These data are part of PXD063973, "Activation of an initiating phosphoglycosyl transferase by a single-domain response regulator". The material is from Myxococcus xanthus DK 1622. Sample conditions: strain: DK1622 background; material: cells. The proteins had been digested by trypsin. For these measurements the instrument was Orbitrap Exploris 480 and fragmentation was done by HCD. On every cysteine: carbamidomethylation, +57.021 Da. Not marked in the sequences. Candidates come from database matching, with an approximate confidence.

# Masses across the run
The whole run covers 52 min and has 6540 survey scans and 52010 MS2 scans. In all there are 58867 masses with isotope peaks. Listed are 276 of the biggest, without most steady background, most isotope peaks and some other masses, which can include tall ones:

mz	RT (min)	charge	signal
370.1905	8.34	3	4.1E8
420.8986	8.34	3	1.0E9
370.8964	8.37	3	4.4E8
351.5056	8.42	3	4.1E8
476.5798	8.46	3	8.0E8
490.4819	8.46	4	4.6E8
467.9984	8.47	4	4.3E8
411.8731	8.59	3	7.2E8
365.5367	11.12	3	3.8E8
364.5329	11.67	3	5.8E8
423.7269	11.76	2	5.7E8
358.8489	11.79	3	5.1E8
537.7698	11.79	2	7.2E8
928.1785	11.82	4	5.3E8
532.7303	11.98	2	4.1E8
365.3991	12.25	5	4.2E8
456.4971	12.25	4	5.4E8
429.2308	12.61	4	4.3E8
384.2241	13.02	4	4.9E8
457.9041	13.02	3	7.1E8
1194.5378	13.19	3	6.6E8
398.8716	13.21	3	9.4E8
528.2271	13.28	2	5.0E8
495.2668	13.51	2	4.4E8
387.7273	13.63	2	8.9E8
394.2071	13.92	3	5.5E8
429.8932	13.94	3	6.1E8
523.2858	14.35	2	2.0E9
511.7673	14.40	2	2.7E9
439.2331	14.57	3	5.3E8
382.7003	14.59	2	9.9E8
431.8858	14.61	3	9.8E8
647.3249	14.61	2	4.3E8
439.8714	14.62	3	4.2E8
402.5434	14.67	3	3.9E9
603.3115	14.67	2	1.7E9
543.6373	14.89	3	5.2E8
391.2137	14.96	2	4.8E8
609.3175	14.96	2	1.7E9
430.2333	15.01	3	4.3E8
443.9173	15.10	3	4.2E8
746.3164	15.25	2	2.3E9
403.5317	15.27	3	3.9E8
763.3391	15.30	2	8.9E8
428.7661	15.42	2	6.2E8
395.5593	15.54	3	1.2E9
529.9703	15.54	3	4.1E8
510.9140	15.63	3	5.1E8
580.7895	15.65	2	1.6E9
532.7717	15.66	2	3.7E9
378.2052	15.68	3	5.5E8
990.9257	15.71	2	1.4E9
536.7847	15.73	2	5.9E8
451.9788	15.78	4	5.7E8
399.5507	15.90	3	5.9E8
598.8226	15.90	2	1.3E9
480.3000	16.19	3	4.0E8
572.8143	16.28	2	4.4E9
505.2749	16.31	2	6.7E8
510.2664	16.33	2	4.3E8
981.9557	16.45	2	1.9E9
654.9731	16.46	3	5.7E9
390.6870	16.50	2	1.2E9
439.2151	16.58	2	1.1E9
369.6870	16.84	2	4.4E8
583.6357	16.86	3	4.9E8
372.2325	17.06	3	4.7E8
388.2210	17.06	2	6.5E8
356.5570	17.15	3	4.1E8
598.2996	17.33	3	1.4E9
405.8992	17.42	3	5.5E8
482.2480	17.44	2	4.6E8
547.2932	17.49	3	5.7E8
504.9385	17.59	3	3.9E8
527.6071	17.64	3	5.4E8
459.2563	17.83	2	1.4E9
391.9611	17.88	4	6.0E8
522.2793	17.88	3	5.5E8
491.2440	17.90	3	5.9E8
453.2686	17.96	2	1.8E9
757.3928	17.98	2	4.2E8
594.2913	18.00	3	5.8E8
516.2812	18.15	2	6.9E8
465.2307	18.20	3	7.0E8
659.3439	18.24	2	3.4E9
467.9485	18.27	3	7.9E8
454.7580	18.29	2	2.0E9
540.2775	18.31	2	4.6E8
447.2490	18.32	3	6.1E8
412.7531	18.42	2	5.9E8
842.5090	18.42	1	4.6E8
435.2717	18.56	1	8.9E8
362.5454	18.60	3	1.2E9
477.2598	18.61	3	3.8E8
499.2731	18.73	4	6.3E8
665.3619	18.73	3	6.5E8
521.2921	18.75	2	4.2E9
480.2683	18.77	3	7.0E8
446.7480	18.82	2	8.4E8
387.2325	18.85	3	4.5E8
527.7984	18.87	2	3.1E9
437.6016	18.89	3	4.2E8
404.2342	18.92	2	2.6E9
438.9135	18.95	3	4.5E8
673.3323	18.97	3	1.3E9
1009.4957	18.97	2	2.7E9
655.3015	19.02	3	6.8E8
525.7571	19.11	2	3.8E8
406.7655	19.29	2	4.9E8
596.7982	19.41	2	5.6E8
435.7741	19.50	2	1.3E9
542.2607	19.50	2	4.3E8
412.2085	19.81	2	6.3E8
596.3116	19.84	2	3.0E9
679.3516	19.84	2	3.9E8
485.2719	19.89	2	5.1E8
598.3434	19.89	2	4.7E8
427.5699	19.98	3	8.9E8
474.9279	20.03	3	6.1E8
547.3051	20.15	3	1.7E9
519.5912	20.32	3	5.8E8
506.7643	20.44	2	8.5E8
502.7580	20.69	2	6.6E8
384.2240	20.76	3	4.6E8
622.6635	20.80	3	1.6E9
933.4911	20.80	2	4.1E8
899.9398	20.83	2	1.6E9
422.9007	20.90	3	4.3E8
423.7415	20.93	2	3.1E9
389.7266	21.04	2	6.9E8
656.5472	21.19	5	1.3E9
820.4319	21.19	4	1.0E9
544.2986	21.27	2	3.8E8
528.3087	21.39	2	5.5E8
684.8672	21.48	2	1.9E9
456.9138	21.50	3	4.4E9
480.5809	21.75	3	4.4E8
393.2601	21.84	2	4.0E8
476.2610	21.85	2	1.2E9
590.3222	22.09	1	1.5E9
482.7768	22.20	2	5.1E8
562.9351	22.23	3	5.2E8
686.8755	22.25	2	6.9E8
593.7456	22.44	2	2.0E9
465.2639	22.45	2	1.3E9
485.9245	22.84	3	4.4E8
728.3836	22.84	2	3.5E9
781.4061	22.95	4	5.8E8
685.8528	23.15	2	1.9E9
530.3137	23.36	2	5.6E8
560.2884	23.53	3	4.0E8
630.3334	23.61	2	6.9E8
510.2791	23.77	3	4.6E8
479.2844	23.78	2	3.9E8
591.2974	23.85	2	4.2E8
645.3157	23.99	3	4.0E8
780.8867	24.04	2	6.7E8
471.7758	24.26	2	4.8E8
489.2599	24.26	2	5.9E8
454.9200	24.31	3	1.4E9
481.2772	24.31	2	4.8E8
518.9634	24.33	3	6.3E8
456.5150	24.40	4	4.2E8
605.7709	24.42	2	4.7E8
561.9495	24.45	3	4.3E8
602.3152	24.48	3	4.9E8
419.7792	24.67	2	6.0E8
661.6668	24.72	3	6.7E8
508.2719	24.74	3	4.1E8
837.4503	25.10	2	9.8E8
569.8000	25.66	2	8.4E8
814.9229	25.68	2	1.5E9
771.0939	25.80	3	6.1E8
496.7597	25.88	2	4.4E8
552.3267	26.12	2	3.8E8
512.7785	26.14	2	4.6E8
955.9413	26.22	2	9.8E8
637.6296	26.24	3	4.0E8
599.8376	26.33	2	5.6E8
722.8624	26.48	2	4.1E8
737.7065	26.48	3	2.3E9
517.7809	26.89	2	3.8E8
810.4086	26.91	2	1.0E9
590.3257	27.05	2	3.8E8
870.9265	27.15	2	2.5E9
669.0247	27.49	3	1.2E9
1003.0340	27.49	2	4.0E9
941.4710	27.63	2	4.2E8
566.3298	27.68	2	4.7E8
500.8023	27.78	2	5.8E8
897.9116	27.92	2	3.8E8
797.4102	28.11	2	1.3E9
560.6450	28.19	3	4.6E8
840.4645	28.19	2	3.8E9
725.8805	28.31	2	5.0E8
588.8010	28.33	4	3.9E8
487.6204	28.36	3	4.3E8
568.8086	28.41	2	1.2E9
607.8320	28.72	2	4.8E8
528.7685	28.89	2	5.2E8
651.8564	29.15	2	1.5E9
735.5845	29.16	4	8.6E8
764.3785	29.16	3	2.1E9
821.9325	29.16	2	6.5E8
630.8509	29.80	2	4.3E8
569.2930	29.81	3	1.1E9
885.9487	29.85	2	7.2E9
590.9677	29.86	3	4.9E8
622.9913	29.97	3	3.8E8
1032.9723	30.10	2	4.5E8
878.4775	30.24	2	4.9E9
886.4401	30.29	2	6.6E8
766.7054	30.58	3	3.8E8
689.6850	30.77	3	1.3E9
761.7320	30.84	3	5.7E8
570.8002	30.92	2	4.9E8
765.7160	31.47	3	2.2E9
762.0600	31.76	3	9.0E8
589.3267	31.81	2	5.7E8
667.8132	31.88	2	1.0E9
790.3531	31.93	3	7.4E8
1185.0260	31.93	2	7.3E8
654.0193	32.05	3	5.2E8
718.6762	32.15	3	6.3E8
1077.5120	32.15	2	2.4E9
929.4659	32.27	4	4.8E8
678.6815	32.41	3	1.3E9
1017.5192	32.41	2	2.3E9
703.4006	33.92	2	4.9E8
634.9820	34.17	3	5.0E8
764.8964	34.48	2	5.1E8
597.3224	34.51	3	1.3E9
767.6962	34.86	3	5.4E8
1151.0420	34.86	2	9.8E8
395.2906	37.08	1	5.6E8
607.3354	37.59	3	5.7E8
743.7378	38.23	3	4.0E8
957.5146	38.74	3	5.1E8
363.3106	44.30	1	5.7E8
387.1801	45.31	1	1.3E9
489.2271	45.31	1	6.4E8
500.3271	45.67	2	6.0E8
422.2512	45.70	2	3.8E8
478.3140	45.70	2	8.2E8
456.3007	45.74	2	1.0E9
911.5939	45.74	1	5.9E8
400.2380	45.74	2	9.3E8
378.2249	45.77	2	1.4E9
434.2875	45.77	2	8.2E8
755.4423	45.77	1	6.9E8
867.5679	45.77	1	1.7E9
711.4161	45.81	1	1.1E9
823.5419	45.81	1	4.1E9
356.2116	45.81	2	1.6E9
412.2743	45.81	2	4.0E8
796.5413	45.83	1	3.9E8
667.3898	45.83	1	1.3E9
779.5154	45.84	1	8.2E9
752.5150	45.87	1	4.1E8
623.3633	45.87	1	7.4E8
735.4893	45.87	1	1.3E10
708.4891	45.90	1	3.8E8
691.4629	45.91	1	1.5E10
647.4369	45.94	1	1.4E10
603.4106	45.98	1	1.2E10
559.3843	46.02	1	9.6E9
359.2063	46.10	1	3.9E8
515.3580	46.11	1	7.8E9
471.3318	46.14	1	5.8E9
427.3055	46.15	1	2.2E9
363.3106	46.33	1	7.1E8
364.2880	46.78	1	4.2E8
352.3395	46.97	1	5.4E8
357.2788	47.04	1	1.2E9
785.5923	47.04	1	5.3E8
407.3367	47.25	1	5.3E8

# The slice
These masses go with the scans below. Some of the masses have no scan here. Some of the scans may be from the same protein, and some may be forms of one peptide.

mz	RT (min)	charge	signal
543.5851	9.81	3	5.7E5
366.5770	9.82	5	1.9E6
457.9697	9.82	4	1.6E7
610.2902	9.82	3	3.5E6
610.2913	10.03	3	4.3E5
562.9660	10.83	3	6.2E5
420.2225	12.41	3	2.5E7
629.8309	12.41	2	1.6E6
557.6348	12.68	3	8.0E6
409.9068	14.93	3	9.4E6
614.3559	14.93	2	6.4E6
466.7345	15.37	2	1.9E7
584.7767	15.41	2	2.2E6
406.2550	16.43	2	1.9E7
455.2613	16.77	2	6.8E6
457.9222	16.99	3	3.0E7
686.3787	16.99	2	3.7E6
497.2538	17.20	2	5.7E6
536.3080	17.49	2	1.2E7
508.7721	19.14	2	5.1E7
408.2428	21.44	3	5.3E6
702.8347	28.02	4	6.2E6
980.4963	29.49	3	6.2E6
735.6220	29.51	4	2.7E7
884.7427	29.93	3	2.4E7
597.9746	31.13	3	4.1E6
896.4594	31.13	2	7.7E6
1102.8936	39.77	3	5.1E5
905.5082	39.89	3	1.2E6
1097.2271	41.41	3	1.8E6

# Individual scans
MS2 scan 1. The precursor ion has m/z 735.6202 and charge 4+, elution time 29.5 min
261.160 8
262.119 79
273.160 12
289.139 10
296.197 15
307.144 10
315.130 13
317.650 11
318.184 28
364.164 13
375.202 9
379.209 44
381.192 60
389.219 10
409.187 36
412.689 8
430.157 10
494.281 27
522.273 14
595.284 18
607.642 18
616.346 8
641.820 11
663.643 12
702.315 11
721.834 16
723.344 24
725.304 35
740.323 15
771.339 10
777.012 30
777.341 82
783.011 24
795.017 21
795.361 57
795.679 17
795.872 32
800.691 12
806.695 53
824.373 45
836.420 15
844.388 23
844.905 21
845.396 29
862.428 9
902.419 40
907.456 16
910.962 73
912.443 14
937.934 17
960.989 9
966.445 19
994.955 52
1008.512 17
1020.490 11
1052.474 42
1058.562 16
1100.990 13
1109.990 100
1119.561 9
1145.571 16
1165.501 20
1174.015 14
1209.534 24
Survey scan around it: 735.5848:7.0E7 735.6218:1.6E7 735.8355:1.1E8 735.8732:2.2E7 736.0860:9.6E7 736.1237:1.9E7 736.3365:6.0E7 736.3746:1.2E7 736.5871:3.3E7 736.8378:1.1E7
Candidates, best first: {"HLADACGVPVVPGITLEGDDAHVLEQAR": "low, 60%"}
Annotated peaks: b8^2+ = 412.689 | y17^3+ = 607.642 | y5 = 616.346 | b7 = 725.304 | b8 = 824.373 | y16^2+ = 862.428 | y17^2+ = 910.962 | b10 = 1020.490 | y20^2+ = 1058.562 | b11 = 1119.561
Probably mixed in: GFGFIAQDDGGADVFCHHTAIQTDGFR (4+, m/z 735.58): b3 = 262.119 | y3 = 379.209 | b4 = 409.187 | b5 = 522.273 | y5 = 595.284 | y6 = 723.344 | y7 = 836.420 | y9 = 1008.512 | y10 = 1145.571

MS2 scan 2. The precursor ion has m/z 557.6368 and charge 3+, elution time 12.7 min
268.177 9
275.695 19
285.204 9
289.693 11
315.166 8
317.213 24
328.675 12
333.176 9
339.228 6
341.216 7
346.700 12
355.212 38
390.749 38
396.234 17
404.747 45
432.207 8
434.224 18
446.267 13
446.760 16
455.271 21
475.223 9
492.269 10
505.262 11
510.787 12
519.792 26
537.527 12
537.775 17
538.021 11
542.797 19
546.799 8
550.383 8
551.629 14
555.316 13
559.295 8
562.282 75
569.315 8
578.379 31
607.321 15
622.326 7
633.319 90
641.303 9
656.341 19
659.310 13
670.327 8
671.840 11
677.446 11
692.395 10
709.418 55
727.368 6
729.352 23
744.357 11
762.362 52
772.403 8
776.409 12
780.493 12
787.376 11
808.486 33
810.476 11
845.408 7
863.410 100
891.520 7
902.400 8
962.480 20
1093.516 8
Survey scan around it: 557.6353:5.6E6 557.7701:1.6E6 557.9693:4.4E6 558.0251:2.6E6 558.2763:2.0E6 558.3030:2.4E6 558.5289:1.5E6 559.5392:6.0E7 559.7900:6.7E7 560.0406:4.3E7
Candidates, best first: {"KRPPVMVTEAGATEGK": "high, 99%"}
Annotated peaks: b2-NH3 = 268.177 | b2 = 285.204 | b5^2+ = 289.693 | y3-H2O = 315.166 | y3 = 333.176 | b6-NH3^2+ = 346.700 | b6^2+ = 355.212 | b7-NH3^2+ = 396.234 | b7^2+ = 404.747 | y9^2+ = 432.207 | y4 = 434.224 | b8-H2O^2+ = 446.267 | b8-NH3^2+ = 446.760 | b8^2+ = 455.271 | y5 = 505.262 | b9-H2O^2+ = 510.787 | b9^2+ = 519.792 | b10-NH3^2+ = 546.799 | a5 = 550.383 | p-H2O^3+ = 551.629 | b10^2+ = 555.316 | y6 = 562.282 | b5 = 578.379 | y7 = 633.319 | b6-NH3 = 692.395 | b6 = 709.418 | y8-H2O = 744.357 | y8 = 762.362 | a7 = 780.493 | b7 = 808.486 | y9 = 863.410 | b8-H2O = 891.520 | y10 = 962.480 | y11 = 1093.516

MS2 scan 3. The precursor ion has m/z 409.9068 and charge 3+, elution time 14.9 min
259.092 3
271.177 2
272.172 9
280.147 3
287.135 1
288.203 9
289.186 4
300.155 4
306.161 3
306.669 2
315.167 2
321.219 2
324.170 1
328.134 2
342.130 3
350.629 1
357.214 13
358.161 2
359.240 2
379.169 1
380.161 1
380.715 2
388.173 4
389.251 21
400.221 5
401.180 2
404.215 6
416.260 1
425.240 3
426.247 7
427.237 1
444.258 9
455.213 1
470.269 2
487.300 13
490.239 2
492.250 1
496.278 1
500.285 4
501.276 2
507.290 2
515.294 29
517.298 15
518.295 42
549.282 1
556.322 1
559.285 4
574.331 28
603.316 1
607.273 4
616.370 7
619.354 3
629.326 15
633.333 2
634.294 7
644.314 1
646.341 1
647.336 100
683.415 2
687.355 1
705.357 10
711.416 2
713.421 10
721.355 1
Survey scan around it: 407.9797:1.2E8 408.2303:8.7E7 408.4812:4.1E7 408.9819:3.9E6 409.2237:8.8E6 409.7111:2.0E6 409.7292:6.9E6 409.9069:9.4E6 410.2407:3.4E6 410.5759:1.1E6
Candidates, best first: {"RVTSAPVLDAAK": "high, 99%"}
Annotated peaks: y3-H2O = 271.177 | y3 = 289.186 | internal-LDA = 300.155 | y7^2+ = 357.214 | y4 = 404.215 | a4 = 416.260 | internal-PVLD = 425.240 | b4-H2O = 426.247 | b4 = 444.258 | b9^2+ = 470.269 | a5 = 487.300 | internal-PVLDA = 496.278 | b5 = 515.294 | y5 = 517.298 | y6 = 616.370 | b7 = 711.416 | y7 = 713.421

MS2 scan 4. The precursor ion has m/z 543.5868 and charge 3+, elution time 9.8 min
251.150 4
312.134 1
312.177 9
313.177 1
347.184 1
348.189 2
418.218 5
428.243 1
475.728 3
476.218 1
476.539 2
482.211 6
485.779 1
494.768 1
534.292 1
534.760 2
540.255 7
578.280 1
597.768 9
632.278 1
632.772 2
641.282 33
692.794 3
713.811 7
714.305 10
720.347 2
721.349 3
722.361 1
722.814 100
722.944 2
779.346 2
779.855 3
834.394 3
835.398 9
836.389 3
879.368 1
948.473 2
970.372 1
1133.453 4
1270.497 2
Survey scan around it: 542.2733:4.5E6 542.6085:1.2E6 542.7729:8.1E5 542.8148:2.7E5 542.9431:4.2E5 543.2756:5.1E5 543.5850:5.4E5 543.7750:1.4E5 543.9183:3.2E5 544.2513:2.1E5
Candidates, best first: {"AIYSDEDRTHEHR": "high, 99%"}
Annotated peaks: y2 = 312.177 | b3 = 348.189 | y6^2+ = 418.218 | y7^2+ = 475.728 | y11^3+ = 482.211 | y8^2+ = 540.255 | y4 = 578.280 | y9^2+ = 597.768 | y10-H2O^2+ = 632.278 | y10-NH3^2+ = 632.772 | y10^2+ = 641.282 | y11-H2O^2+ = 713.811 | y11-NH3^2+ = 714.305 | y11^2+ = 722.814 | y12^2+ = 779.346

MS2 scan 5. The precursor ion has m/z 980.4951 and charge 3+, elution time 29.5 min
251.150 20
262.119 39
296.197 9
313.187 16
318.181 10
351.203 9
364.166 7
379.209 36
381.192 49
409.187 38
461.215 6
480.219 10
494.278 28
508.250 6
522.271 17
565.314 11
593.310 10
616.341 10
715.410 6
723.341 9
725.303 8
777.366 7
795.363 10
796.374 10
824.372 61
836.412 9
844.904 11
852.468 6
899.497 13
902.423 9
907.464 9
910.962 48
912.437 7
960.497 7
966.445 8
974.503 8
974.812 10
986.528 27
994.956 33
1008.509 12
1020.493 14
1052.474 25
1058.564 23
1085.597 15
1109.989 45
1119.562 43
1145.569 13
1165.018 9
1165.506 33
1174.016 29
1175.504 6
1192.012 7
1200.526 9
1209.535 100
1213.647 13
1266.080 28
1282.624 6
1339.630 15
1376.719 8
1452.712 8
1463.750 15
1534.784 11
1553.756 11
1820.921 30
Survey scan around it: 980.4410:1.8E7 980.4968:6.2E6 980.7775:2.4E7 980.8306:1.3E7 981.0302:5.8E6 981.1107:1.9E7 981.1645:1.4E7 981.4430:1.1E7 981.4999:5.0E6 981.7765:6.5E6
Candidates, best first: {"HLADACGVPVVPGITLEGDDAHVLEQAR": "fairly high, 90%"}
Annotated peaks: b2 = 251.150 | internal-VPV = 296.197 | b9^2+ = 461.215 | b5 = 508.250 | y5 = 616.341 | y6 = 715.410 | b7 = 725.303 | a8 = 796.374 | b8 = 824.372 | y7 = 852.468 | y17^2+ = 910.962 | y18^2+ = 960.497 | p-NH3^3+ = 974.812 | b10 = 1020.493 | y20^2+ = 1058.564 | b11 = 1119.562 | y12 = 1339.630 | y13 = 1452.712 | y14 = 1553.756 | y17 = 1820.921
Probably mixed in: GFGFIAQDDGGADVFCHHTAIQTDGFR (3+, m/z 980.44): b3 = 262.119 | y3 = 379.209 | b4 = 409.187 | b5 = 522.271 | b6 = 593.310 | y6 = 723.341 | y8 = 907.464 | y9 = 1008.509 | y10 = 1145.569 | y11 = 1282.624

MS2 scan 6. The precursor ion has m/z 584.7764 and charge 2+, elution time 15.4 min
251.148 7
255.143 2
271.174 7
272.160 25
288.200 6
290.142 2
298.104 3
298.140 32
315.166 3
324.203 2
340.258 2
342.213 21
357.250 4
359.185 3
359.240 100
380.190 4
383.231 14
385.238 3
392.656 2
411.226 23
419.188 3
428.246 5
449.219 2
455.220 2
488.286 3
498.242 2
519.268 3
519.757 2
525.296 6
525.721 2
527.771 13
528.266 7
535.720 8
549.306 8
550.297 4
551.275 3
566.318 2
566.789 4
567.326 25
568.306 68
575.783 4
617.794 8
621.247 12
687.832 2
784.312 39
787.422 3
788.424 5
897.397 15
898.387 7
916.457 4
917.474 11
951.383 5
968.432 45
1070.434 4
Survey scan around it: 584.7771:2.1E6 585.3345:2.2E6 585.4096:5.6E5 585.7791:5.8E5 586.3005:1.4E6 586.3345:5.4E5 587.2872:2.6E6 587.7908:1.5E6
Candidates, best first: {"TVAIYSDEDR": "high, 99%"}
Annotated peaks: b3 = 272.160 | y2 = 290.142 | y6^2+ = 392.656 | y3 = 419.188 | y5 = 621.247 | y6 = 784.312 | y7 = 897.397 | y8 = 968.432

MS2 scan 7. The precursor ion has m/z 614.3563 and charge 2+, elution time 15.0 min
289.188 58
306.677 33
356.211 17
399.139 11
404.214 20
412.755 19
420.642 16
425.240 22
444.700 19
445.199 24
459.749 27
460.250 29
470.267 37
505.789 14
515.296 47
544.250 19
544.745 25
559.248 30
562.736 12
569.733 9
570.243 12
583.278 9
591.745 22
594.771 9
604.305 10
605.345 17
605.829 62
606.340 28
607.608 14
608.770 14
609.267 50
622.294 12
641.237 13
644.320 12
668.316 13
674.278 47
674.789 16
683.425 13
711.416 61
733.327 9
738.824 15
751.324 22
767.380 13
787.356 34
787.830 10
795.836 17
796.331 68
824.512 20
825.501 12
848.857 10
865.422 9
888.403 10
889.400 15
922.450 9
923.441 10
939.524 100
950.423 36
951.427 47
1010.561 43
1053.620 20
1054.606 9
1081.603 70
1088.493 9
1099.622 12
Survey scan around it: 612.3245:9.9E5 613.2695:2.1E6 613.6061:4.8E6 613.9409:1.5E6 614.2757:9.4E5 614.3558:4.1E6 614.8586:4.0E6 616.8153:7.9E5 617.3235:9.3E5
Same neutral mass as scan 3, in a different charge state and at about the same time. The peaks in common include that scan's b5, b7, b9^2+, y3 and y4.
Candidates, best first: {"RVTSAPVLDAAK": "high, 99%"}
Annotated peaks: y3 = 289.188 | b6^2+ = 306.677 | b7^2+ = 356.211 | y4 = 404.214 | b8^2+ = 412.755 | internal-PVLD = 425.240 | b9^2+ = 470.267 | b10^2+ = 505.789 | b5 = 515.296 | p-H2O^2+ = 605.345 | a7 = 683.425 | b7 = 711.416 | b8 = 824.512 | b9 = 939.524 | b10 = 1010.561 | b11 = 1081.603

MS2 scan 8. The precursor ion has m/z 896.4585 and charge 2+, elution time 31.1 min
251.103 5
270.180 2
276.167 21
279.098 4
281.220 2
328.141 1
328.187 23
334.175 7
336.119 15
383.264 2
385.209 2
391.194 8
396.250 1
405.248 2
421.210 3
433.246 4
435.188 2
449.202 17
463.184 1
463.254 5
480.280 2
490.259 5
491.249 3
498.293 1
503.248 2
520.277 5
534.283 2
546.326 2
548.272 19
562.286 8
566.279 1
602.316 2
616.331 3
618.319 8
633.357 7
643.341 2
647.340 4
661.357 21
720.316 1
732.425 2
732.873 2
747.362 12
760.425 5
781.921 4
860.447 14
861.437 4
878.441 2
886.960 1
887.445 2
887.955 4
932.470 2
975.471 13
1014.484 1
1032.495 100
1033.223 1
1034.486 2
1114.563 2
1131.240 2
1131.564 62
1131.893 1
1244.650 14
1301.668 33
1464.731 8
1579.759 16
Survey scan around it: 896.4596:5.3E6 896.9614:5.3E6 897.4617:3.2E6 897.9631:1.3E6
Candidates, best first: {"LVDYGLVGDIEQVDTR": "high, 99%"}
Annotated peaks: internal-DY-CO = 251.103 | internal-GLV = 270.180 | y2 = 276.167 | internal-DY = 279.098 | b3 = 328.187 | internal-YGL = 334.175 | internal-DYG = 336.119 | internal-LVGD = 385.209 | y3 = 391.194 | internal-YGLV = 433.246 | internal-VDYG = 435.188 | internal-DYGL = 449.202 | a4 = 463.254 | y4 = 490.259 | b4 = 491.249 | a5 = 520.277 | b5 = 548.272 | y5 = 618.319 | a6 = 633.357 | b6-H2O = 643.341 | b6 = 661.357 | a7 = 732.425 | y13^2+ = 732.873 | y6 = 747.362 | b7 = 760.425 | y7 = 860.447 | p-H2O^2+ = 887.445 | p-NH3^2+ = 887.955 | b9 = 932.470 | y8 = 975.471 | y9-H2O = 1014.484 | y9 = 1032.495 | y10 = 1131.564 | y11 = 1244.650 | y12 = 1301.668 | y13 = 1464.731 | y14 = 1579.759

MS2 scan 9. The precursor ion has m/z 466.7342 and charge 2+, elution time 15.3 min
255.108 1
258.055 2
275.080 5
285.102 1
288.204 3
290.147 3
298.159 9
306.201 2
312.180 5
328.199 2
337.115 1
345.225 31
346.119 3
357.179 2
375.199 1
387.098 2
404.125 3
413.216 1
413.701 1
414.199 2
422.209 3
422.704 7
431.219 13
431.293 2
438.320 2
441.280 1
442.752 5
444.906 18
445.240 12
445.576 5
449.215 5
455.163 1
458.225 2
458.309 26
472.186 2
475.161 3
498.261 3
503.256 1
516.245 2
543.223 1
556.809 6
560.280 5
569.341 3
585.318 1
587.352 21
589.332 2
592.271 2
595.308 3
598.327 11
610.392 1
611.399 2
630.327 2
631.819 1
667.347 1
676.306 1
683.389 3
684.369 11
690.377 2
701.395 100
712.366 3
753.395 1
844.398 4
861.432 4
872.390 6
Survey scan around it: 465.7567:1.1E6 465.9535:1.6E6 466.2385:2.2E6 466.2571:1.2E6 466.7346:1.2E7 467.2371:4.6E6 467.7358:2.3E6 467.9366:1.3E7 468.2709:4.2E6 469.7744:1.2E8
Candidates, best first: {"ACNELGIR": "high, 99%"}
Annotated peaks: internal-CN = 275.080 | y2 = 288.204 | y3-NH3 = 328.199 | y3 = 345.225 | b3 = 346.119 | internal-NEL = 357.179 | internal-CNE = 404.125 | internal-NELG = 414.199 | y7-H2O^2+ = 422.209 | y7-NH3^2+ = 422.704 | y7^2+ = 431.219 | y4-NH3 = 441.280 | p-NH3^2+ = 458.225 | y4 = 458.309 | b4 = 475.161 | y5-H2O = 569.341 | y5 = 587.352 | y6-H2O = 683.389 | y6-NH3 = 684.369 | y6 = 701.395 | y7-NH3 = 844.398 | y7 = 861.432

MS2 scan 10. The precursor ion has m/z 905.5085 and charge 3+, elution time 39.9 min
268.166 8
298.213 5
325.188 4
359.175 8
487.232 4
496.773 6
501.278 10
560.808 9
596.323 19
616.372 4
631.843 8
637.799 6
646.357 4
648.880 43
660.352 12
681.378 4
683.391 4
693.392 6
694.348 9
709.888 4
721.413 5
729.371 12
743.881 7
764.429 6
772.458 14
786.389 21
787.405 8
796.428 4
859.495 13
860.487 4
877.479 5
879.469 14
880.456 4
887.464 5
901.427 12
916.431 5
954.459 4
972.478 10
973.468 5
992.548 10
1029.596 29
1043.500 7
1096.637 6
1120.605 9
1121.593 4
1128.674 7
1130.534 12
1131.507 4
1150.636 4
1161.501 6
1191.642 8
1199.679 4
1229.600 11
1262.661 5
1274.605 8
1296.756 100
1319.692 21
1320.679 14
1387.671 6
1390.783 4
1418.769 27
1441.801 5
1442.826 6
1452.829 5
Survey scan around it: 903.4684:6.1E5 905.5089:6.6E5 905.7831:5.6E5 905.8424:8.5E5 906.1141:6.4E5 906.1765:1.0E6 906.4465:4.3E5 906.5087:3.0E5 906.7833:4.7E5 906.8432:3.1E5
Candidates, best first: {"LHTDLLADLQAAGVPAVGLSGVDAGLIK": "high, 99%"}
Annotated peaks: internal-VPA = 268.166 | internal-LLA = 298.213 | internal-AGVP = 325.188 | b9^2+ = 496.773 | b10^2+ = 560.808 | b11^2+ = 596.323 | y6 = 616.372 | b12^2+ = 631.843 | y14^2+ = 648.880 | b13^2+ = 660.352 | b6 = 693.392 | b14^2+ = 709.888 | b7 = 764.429 | y8 = 772.458 | y9 = 859.495 | b8 = 879.469 | b9 = 992.548 | y11 = 1029.596 | b10 = 1120.605 | y12 = 1128.674 | b11 = 1191.642 | y13 = 1199.679 | b12 = 1262.661 | y14 = 1296.756 | b13 = 1319.692 | b14 = 1418.769 | y16 = 1452.829

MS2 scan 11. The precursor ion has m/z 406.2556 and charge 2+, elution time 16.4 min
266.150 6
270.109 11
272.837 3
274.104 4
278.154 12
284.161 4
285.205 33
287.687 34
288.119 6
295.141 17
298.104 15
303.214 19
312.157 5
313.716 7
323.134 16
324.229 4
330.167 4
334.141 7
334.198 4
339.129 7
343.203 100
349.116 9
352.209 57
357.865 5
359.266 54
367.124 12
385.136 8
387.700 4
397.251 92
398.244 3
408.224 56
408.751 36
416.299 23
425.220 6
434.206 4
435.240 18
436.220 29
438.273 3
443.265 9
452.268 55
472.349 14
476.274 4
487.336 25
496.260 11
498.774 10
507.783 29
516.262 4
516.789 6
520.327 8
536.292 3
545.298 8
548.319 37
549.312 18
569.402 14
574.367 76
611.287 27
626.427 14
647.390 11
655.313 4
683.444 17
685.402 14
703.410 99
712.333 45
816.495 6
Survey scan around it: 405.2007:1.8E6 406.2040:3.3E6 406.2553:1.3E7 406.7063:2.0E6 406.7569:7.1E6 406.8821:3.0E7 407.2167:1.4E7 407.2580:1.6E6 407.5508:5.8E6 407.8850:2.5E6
Candidates, best first: {"QGGPILVK": "high, 99%"}
Annotated peaks: y5^2+ = 285.205 | y6^2+ = 313.716 | b4-NH3 = 323.134 | internal-PIL = 324.229 | y3 = 359.266 | p-H2O^2+ = 397.251 | b5-NH3 = 436.220 | y4 = 472.349 | b6-H2O = 548.319 | y5 = 569.402 | y6 = 626.427 | b7-H2O = 647.390 | y7 = 683.444
Probably mixed in: EGESIESALKR (3+, m/z 406.88): y2 = 303.214 | y3 = 416.299 | y4 = 487.336 | y5 = 574.367 | y6 = 703.410 | y7 = 816.495

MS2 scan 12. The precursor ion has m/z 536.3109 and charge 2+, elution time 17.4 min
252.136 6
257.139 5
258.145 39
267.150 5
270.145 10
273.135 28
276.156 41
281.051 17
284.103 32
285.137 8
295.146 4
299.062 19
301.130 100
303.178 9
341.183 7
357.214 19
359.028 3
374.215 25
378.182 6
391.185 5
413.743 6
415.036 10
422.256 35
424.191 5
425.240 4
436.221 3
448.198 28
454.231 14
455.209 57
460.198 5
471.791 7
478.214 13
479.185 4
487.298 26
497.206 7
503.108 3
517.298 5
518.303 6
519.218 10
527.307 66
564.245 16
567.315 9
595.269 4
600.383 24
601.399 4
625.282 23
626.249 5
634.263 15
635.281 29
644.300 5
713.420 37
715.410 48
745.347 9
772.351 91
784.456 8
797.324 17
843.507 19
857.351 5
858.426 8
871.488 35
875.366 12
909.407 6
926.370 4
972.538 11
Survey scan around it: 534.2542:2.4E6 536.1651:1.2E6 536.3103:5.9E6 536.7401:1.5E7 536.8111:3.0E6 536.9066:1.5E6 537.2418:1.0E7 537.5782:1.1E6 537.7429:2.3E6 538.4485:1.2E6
Candidates, best first: {"EVKDLLAAGR": "fairly high, 90%"}
Annotated peaks: y3 = 303.178 | b3 = 357.214 | y4 = 374.215 | y8-NH3^2+ = 413.743 | y8^2+ = 422.256 | b4-H2O = 454.231 | y9^2+ = 471.791 | y5 = 487.298 | p-H2O^2+ = 527.307 | b5-H2O = 567.315 | y6 = 600.383 | y7 = 715.410 | y8 = 843.507

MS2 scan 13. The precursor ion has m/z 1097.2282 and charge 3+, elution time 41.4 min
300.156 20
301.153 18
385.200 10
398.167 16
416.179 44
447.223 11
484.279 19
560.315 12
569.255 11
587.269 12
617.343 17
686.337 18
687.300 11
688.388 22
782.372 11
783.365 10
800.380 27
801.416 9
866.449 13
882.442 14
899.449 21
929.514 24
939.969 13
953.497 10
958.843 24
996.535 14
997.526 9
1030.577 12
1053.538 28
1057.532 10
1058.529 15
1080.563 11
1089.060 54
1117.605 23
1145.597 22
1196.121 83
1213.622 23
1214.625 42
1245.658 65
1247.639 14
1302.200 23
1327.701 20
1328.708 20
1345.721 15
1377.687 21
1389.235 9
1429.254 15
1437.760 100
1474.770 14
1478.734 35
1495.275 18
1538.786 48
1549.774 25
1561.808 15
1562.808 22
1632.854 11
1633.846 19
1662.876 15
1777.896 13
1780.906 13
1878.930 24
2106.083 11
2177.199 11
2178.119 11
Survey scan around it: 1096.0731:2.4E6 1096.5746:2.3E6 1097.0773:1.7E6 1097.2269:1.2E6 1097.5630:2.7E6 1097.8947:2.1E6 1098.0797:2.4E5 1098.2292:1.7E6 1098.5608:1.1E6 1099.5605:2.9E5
Candidates, best first: {"NVSDPSSLVTLANLTDLATMESTGAIAGGMKPK": "high, 99%"}
Annotated peaks: internal-DLA = 300.156 | b3 = 301.153 | b4-H2O = 398.167 | b4 = 416.179 | internal-PSSLV = 484.279 | y5 = 560.315 | y6 = 617.343 | b7 = 687.300 | y7 = 688.388 | b8-H2O = 782.372 | b8-NH3 = 783.365 | b8 = 800.380 | b9 = 899.449 | y10 = 929.514 | y19^2+ = 939.969 | y11 = 1030.577 | y21^2+ = 1053.538 | y22^2+ = 1089.060 | y12 = 1117.605 | y23^2+ = 1145.597 | y24^2+ = 1196.121 | y25^2+ = 1245.658 | y26^2+ = 1302.200 | y27^2+ = 1345.721 | y14 = 1377.687 | y28^2+ = 1389.235 | y29-NH3^2+ = 1429.254 | y29^2+ = 1437.760 | y15 = 1478.734 | y30^2+ = 1495.275 | y31^2+ = 1538.786 | y16 = 1549.774 | y17 = 1662.876 | y18 = 1777.896 | y19 = 1878.930 | y21 = 2106.083

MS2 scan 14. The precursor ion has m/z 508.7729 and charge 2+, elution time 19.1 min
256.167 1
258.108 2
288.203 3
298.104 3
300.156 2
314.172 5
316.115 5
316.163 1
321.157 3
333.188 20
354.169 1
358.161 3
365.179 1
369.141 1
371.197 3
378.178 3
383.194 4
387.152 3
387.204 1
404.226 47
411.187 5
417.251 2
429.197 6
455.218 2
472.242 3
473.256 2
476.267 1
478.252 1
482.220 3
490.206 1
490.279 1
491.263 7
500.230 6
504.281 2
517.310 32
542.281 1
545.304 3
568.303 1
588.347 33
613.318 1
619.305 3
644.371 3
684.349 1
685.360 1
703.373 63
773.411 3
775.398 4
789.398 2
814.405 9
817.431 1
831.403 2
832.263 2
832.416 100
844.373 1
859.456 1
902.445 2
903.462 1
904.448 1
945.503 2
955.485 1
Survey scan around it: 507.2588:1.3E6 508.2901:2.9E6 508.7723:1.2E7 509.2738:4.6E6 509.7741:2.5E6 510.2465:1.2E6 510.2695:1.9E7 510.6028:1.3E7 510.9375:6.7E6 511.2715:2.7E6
Candidates, best first: {"ALEDALASAR": "high, 99%"}
Annotated peaks: internal-ALA = 256.167 | internal-EDA-H2O = 298.104 | internal-DAL = 300.156 | b3 = 314.172 | internal-EDA = 316.115 | y3-NH3 = 316.163 | y3 = 333.188 | internal-LED = 358.161 | y4 = 404.226 | b4-H2O = 411.187 | b4 = 429.197 | a5 = 472.242 | y9^2+ = 473.256 | b5-H2O = 482.220 | b5 = 500.230 | y5 = 517.310 | y6 = 588.347 | b6 = 613.318 | b7 = 684.349 | y7-H2O = 685.360 | y7 = 703.373 | y8-H2O = 814.405 | y8 = 832.416 | y9 = 945.503

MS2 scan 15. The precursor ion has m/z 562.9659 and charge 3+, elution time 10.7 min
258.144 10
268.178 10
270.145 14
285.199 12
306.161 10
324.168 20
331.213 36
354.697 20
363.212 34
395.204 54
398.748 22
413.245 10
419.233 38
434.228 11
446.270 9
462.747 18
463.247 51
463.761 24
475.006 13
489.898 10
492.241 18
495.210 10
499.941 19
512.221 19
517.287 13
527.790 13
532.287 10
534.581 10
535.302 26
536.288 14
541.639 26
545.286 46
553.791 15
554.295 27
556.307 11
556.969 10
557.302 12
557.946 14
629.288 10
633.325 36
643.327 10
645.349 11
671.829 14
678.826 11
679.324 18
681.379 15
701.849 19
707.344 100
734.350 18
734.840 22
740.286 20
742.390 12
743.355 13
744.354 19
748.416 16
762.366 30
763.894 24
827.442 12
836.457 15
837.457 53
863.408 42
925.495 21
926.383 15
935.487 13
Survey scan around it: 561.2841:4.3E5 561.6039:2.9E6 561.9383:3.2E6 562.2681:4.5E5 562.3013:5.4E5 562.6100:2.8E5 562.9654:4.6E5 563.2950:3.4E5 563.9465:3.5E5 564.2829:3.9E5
Against scan 2, this peptide measures about 15.99 Da heavier. Shared peaks include scan 2's b2, y4, y7, y8 and y9. Moved by the same mass, divided by the ion's charge: scan 2's b6^2+ to 363.212, b9^2+ to 527.790.
Candidates, best first: {"KRPPVM(ox)VTEAGATEGK": "fairly high, 90%"}
Annotated peaks: b2-NH3 = 268.178 | b2 = 285.199 | b6-NH3^2+ = 354.697 | b6^2+ = 363.212 | y4 = 434.228 | b9^2+ = 527.790 | p-CH4SO^3+ = 541.639 | b10-H2O^2+ = 554.295 | p-H2O^3+ = 556.969 | p-NH3^3+ = 557.302 | y7 = 633.325 | y14^2+ = 701.849 | b14^2+ = 742.390 | y8-H2O = 744.354 | y8 = 762.366 | y9 = 863.408

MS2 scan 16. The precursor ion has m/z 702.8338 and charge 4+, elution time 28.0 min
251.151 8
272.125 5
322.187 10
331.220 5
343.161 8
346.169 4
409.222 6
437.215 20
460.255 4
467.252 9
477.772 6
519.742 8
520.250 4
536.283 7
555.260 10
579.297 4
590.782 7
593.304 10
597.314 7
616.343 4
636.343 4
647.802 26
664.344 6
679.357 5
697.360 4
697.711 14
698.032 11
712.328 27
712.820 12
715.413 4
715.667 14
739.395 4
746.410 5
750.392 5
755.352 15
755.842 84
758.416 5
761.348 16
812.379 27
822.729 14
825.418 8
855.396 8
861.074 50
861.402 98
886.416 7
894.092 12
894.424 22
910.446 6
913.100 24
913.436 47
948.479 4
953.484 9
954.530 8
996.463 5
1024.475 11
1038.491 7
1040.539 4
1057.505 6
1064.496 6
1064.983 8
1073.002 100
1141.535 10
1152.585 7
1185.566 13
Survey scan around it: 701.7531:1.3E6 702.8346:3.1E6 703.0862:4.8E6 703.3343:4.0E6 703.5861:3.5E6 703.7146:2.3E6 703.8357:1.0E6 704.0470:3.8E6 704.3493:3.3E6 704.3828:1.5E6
Candidates, best first: {"AGVDAIHPGYGFLSENAAFAEACERR": "high, 99%"}
Annotated peaks: internal-IH = 251.151 | internal-GVD = 272.125 | internal-AIH = 322.187 | y2 = 331.220 | b4 = 343.161 | y5^2+ = 346.169 | internal-DAIH = 437.215 | y3 = 460.255 | y8^2+ = 519.742 | y9^2+ = 555.260 | y10^2+ = 590.782 | a7 = 636.343 | y11^2+ = 647.802 | b7 = 664.344 | y12^2+ = 712.328 | y19^3+ = 715.667 | y13^2+ = 755.842 | y20^3+ = 761.348 | y14^2+ = 812.379 | y22^3+ = 822.729 | y23^3+ = 861.074 | y23^3+ iso1 = 861.402 | y24^3+ = 894.092 | y24^3+ iso1 = 894.424 | y25^3+ = 913.100 | y25^3+ iso1 = 913.436 | y18^2+ = 1024.475 | b11 = 1038.491 | y19-NH3^2+ = 1064.496 | y19^2+ = 1073.002 | y20^2+ = 1141.535 | b12 = 1185.566

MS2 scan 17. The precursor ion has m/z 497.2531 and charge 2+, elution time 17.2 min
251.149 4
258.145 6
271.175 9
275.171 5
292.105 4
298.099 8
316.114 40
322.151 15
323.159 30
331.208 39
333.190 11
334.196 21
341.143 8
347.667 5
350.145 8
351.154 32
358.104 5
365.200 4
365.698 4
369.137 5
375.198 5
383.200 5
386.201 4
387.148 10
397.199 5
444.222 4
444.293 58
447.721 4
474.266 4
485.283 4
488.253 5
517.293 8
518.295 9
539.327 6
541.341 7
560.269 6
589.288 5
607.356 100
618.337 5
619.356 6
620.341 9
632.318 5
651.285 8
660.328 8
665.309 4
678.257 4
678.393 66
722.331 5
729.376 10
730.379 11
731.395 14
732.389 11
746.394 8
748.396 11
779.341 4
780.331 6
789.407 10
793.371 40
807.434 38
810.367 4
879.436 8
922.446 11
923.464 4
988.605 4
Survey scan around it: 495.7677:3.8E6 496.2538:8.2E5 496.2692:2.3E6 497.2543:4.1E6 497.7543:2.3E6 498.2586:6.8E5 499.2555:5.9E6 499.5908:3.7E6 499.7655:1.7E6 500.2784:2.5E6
Candidates, best first: {"ADEAYLVGR": "high, 99%"}
Annotated peaks: b3-H2O = 298.099 | b3 = 316.114 | y3 = 331.208 | b4-H2O = 369.137 | b4 = 387.148 | y4 = 444.293 | p-H2O^2+ = 488.253 | y5 = 607.356 | y6 = 678.393 | y7 = 807.434

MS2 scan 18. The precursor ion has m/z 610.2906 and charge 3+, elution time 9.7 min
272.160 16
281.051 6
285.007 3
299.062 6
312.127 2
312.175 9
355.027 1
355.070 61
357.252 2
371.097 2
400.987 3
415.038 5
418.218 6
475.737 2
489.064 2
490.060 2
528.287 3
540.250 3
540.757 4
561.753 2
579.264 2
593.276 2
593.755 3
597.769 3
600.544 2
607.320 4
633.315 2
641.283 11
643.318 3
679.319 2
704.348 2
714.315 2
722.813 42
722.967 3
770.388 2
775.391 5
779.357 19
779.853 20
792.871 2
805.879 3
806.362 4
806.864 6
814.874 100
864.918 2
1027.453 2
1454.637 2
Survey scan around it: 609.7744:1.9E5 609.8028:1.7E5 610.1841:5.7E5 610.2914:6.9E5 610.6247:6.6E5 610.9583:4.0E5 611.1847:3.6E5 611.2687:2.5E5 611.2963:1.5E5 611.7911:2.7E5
Compared with scan 4, this peptide measures about 200.11 Da heavier. The two peak together, so the shorter may have broken off the longer in the ion source. Shared peaks include scan 4's y2, y6^2+, y7^2+, y8^2+, y9^2+, y10^2+, y11^2+ and y12^2+.
Candidates, best first: {"TVAIYSDEDRTHEHR": "high, 99%"}
Annotated peaks: b3 = 272.160 | y2 = 312.175 | y6^2+ = 418.218 | y7^2+ = 475.737 | y8^2+ = 540.250 | y8^2+ iso1 = 540.757 | y9^2+ = 597.769 | y10^2+ = 641.283 | y5 = 679.319 | y11^2+ = 722.813 | y12^2+ = 779.357 | y12^2+ iso1 = 779.853 | y13-H2O^2+ = 805.879 | y13-NH3^2+ = 806.362 | y13-NH3^2+ iso1 = 806.864 | y13^2+ = 814.874

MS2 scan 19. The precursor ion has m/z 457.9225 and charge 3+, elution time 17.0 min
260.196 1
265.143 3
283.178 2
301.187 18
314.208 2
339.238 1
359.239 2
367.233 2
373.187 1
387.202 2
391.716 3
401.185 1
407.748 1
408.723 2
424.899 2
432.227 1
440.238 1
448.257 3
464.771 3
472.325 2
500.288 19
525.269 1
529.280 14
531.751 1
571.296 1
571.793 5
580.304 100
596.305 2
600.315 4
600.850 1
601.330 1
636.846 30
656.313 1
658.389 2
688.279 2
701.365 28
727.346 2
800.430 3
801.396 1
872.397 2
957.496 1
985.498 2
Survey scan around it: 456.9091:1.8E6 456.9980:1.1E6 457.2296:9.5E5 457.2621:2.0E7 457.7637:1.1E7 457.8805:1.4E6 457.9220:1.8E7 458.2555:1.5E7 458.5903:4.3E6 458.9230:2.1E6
Candidates, best first: {"VLCANRGEIAIR": "high, 99%"}
Annotated peaks: y5^2+ = 301.187 | y3 = 359.239 | b3 = 373.187 | y10^3+ = 387.202 | y7^2+ = 407.748 | y11^3+ = 424.899 | y8^2+ = 464.771 | y4 = 472.325 | y9^2+ = 500.288 | y10-H2O^2+ = 571.296 | y10-NH3^2+ = 571.793 | y10^2+ = 580.304 | y11^2+ = 636.846 | y6 = 658.389

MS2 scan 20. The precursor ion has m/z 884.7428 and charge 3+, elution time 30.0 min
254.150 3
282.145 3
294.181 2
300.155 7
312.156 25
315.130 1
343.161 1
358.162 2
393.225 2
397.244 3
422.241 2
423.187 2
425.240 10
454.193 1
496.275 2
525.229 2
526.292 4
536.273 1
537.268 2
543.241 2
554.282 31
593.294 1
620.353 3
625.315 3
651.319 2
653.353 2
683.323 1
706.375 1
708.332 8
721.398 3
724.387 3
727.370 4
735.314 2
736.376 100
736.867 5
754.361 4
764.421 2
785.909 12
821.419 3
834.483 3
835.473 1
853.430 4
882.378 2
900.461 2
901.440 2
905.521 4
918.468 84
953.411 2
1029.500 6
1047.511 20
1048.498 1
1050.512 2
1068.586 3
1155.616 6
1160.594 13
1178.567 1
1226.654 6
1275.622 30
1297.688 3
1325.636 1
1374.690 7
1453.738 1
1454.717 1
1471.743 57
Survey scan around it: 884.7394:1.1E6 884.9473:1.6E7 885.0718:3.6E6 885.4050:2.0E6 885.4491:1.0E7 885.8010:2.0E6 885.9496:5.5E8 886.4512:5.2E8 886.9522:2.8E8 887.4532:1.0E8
Candidates, best first: {"AGVDAIHPGYGFLSENAAFAEACER": "low, 60%"}
Annotated peaks: b4 = 343.161 | b12^2+ = 593.294 | y6 = 735.314 | y7 = 882.378 | y8 = 953.411 | b21-H2O^2+ = 1050.512
Probably mixed in: EVDQAASYALTGAVFAR (2+, m/z 884.95): y3 = 393.225 | b5 = 543.241 | y6 = 620.353 | y7 = 721.398 | y8 = 834.483 | y9 = 905.521 | b10 = 1048.498 | y10 = 1068.586 | y11 = 1155.616 | y12 = 1226.654 | y13 = 1297.688

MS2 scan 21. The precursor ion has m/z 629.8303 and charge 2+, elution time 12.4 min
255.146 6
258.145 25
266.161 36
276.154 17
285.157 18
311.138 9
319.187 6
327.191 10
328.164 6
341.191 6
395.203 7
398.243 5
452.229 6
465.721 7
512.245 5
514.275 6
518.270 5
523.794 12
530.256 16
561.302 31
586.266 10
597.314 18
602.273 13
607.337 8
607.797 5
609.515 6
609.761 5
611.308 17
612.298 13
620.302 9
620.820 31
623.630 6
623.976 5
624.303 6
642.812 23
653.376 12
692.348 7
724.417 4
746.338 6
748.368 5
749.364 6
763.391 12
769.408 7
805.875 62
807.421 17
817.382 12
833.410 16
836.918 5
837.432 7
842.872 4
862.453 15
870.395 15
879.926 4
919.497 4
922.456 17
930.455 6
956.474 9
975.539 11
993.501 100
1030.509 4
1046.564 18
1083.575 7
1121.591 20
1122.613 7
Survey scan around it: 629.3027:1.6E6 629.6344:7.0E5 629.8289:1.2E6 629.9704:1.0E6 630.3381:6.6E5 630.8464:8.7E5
Candidates, best first: {"HKADEAYLVGR": "fairly high, 90%"}
Annotated peaks: b2 = 266.161 | b3-H2O = 319.187 | b4 = 452.229 | y10^2+ = 561.302 | p-H2O^2+ = 620.820 | y8 = 922.456 | y9 = 993.501 | y10 = 1121.591
Probably mixed in: NVAIVAHVDHGK (2+, m/z 630.35): b3 = 285.157 | y3 = 341.191 | b4 = 398.243 | y6 = 692.348 | y8 = 862.453 | b9 = 919.497 | y9 = 975.539

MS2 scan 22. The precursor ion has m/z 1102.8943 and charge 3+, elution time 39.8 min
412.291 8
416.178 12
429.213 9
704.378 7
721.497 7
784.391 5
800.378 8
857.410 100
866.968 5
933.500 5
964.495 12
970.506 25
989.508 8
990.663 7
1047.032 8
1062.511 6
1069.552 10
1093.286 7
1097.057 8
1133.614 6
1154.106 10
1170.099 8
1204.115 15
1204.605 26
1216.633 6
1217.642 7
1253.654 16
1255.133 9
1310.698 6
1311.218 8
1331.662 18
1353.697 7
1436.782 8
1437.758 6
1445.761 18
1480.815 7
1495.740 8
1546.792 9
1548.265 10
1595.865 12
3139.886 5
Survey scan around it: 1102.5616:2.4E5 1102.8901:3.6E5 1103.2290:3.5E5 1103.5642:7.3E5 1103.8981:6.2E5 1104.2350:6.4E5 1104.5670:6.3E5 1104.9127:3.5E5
Candidates, best first: {"NVSDPSSLVTLANLTDLATMESTGAIAGGM(ox)KPK isolated at M+1": "fairly high, 90%"}
Annotated peaks: b4 = 416.178 | y7 = 704.378 | b8 = 800.378 | y22^2+ = 1097.057 | y12 = 1133.614 | y24^2+ = 1204.115 | y25^2+ = 1253.654 | y27^2+ = 1353.697 | y29^2+ = 1445.761 | b15-NH3 = 1495.740 | y31^2+ = 1546.792

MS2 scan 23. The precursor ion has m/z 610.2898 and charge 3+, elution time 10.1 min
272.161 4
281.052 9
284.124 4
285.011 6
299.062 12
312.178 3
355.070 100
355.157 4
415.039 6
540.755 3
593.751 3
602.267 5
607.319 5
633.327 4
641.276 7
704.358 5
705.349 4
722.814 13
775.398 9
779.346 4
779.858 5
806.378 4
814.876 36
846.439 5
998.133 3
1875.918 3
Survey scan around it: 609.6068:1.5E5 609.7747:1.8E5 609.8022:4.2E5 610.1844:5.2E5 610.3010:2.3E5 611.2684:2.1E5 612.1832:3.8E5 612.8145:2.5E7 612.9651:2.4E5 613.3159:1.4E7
Same precursor as scan 18 and at about the same time. The peaks in common include that scan's b3, y2, y10^2+, y11^2+ and y13^2+.
Candidates, best first: {"TVAIYSDEDRTHEHR": "fairly high, 90%"}
Annotated peaks: b3 = 272.161 | y2 = 312.178 | y10^2+ = 641.276 | y11^2+ = 722.814 | y13^2+ = 814.876

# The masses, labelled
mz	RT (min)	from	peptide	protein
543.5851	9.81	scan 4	AIYSDEDRTHEHR	pyc
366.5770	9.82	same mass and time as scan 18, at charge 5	TVAIYSDEDRTHEHR	pyc
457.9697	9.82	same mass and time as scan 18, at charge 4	TVAIYSDEDRTHEHR	pyc
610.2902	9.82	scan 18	TVAIYSDEDRTHEHR	pyc
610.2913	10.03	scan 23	TVAIYSDEDRTHEHR	pyc
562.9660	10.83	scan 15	KRPPVM(ox)VTEAGATEGK	argB
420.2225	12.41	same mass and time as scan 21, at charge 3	HKADEAYLVGR	pyc
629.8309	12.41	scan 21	HKADEAYLVGR	pyc
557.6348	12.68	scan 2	KRPPVMVTEAGATEGK	argB
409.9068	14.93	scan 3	RVTSAPVLDAAK	argB
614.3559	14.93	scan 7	RVTSAPVLDAAK	argB
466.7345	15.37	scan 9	ACNELGIR	pyc
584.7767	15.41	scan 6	TVAIYSDEDR	pyc
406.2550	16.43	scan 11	QGGPILVK	pyc
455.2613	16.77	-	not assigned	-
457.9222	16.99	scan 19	VLCANRGEIAIR	pyc
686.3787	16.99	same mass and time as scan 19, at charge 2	VLCANRGEIAIR	pyc
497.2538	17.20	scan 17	ADEAYLVGR	pyc
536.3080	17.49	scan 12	EVKDLLAAGR	rpoD
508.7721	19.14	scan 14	ALEDALASAR	pyc
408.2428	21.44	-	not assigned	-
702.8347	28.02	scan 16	AGVDAIHPGYGFLSENAAFAEACERR	pyc
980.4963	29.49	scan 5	HLADACGVPVVPGITLEGDDAHVLEQAR	pyc
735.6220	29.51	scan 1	HLADACGVPVVPGITLEGDDAHVLEQAR (uncertain)	pyc, if the peptide is right
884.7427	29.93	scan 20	AGVDAIHPGYGFLSENAAFAEACER (uncertain)	pyc, if the peptide is right
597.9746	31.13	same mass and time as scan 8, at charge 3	LVDYGLVGDIEQVDTR	argB
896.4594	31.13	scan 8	LVDYGLVGDIEQVDTR	argB
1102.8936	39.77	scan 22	NVSDPSSLVTLANLTDLATMESTGAIAGGM(ox)KPK isolated at M+1	argB
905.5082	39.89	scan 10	LHTDLLADLQAAGVPAVGLSGVDAGLIK	argB
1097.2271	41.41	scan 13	NVSDPSSLVTLANLTDLATMESTGAIAGGMKPK	argB

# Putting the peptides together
- Scans 2, 3, 7, 8, 10, 13, 15 and 22: 5 peptides of Acetylglutamate kinase (argB, Q1D264). These scans cover residues 86-97, 104-131, 134-165 and 223-255 of its 308 residues.
- Scans 4, 5, 6, 9, 11, 14, 16, 17, 18, 19, 21 and 23: 11 peptides of Pyruvate carboxylase (pyc, Q1D5L2). These scans cover residues 9-20, 24-57, 78-103, 126-153, 159-166 and 184-193 of its 1164 residues. Scans 1 and 20 may belong here too.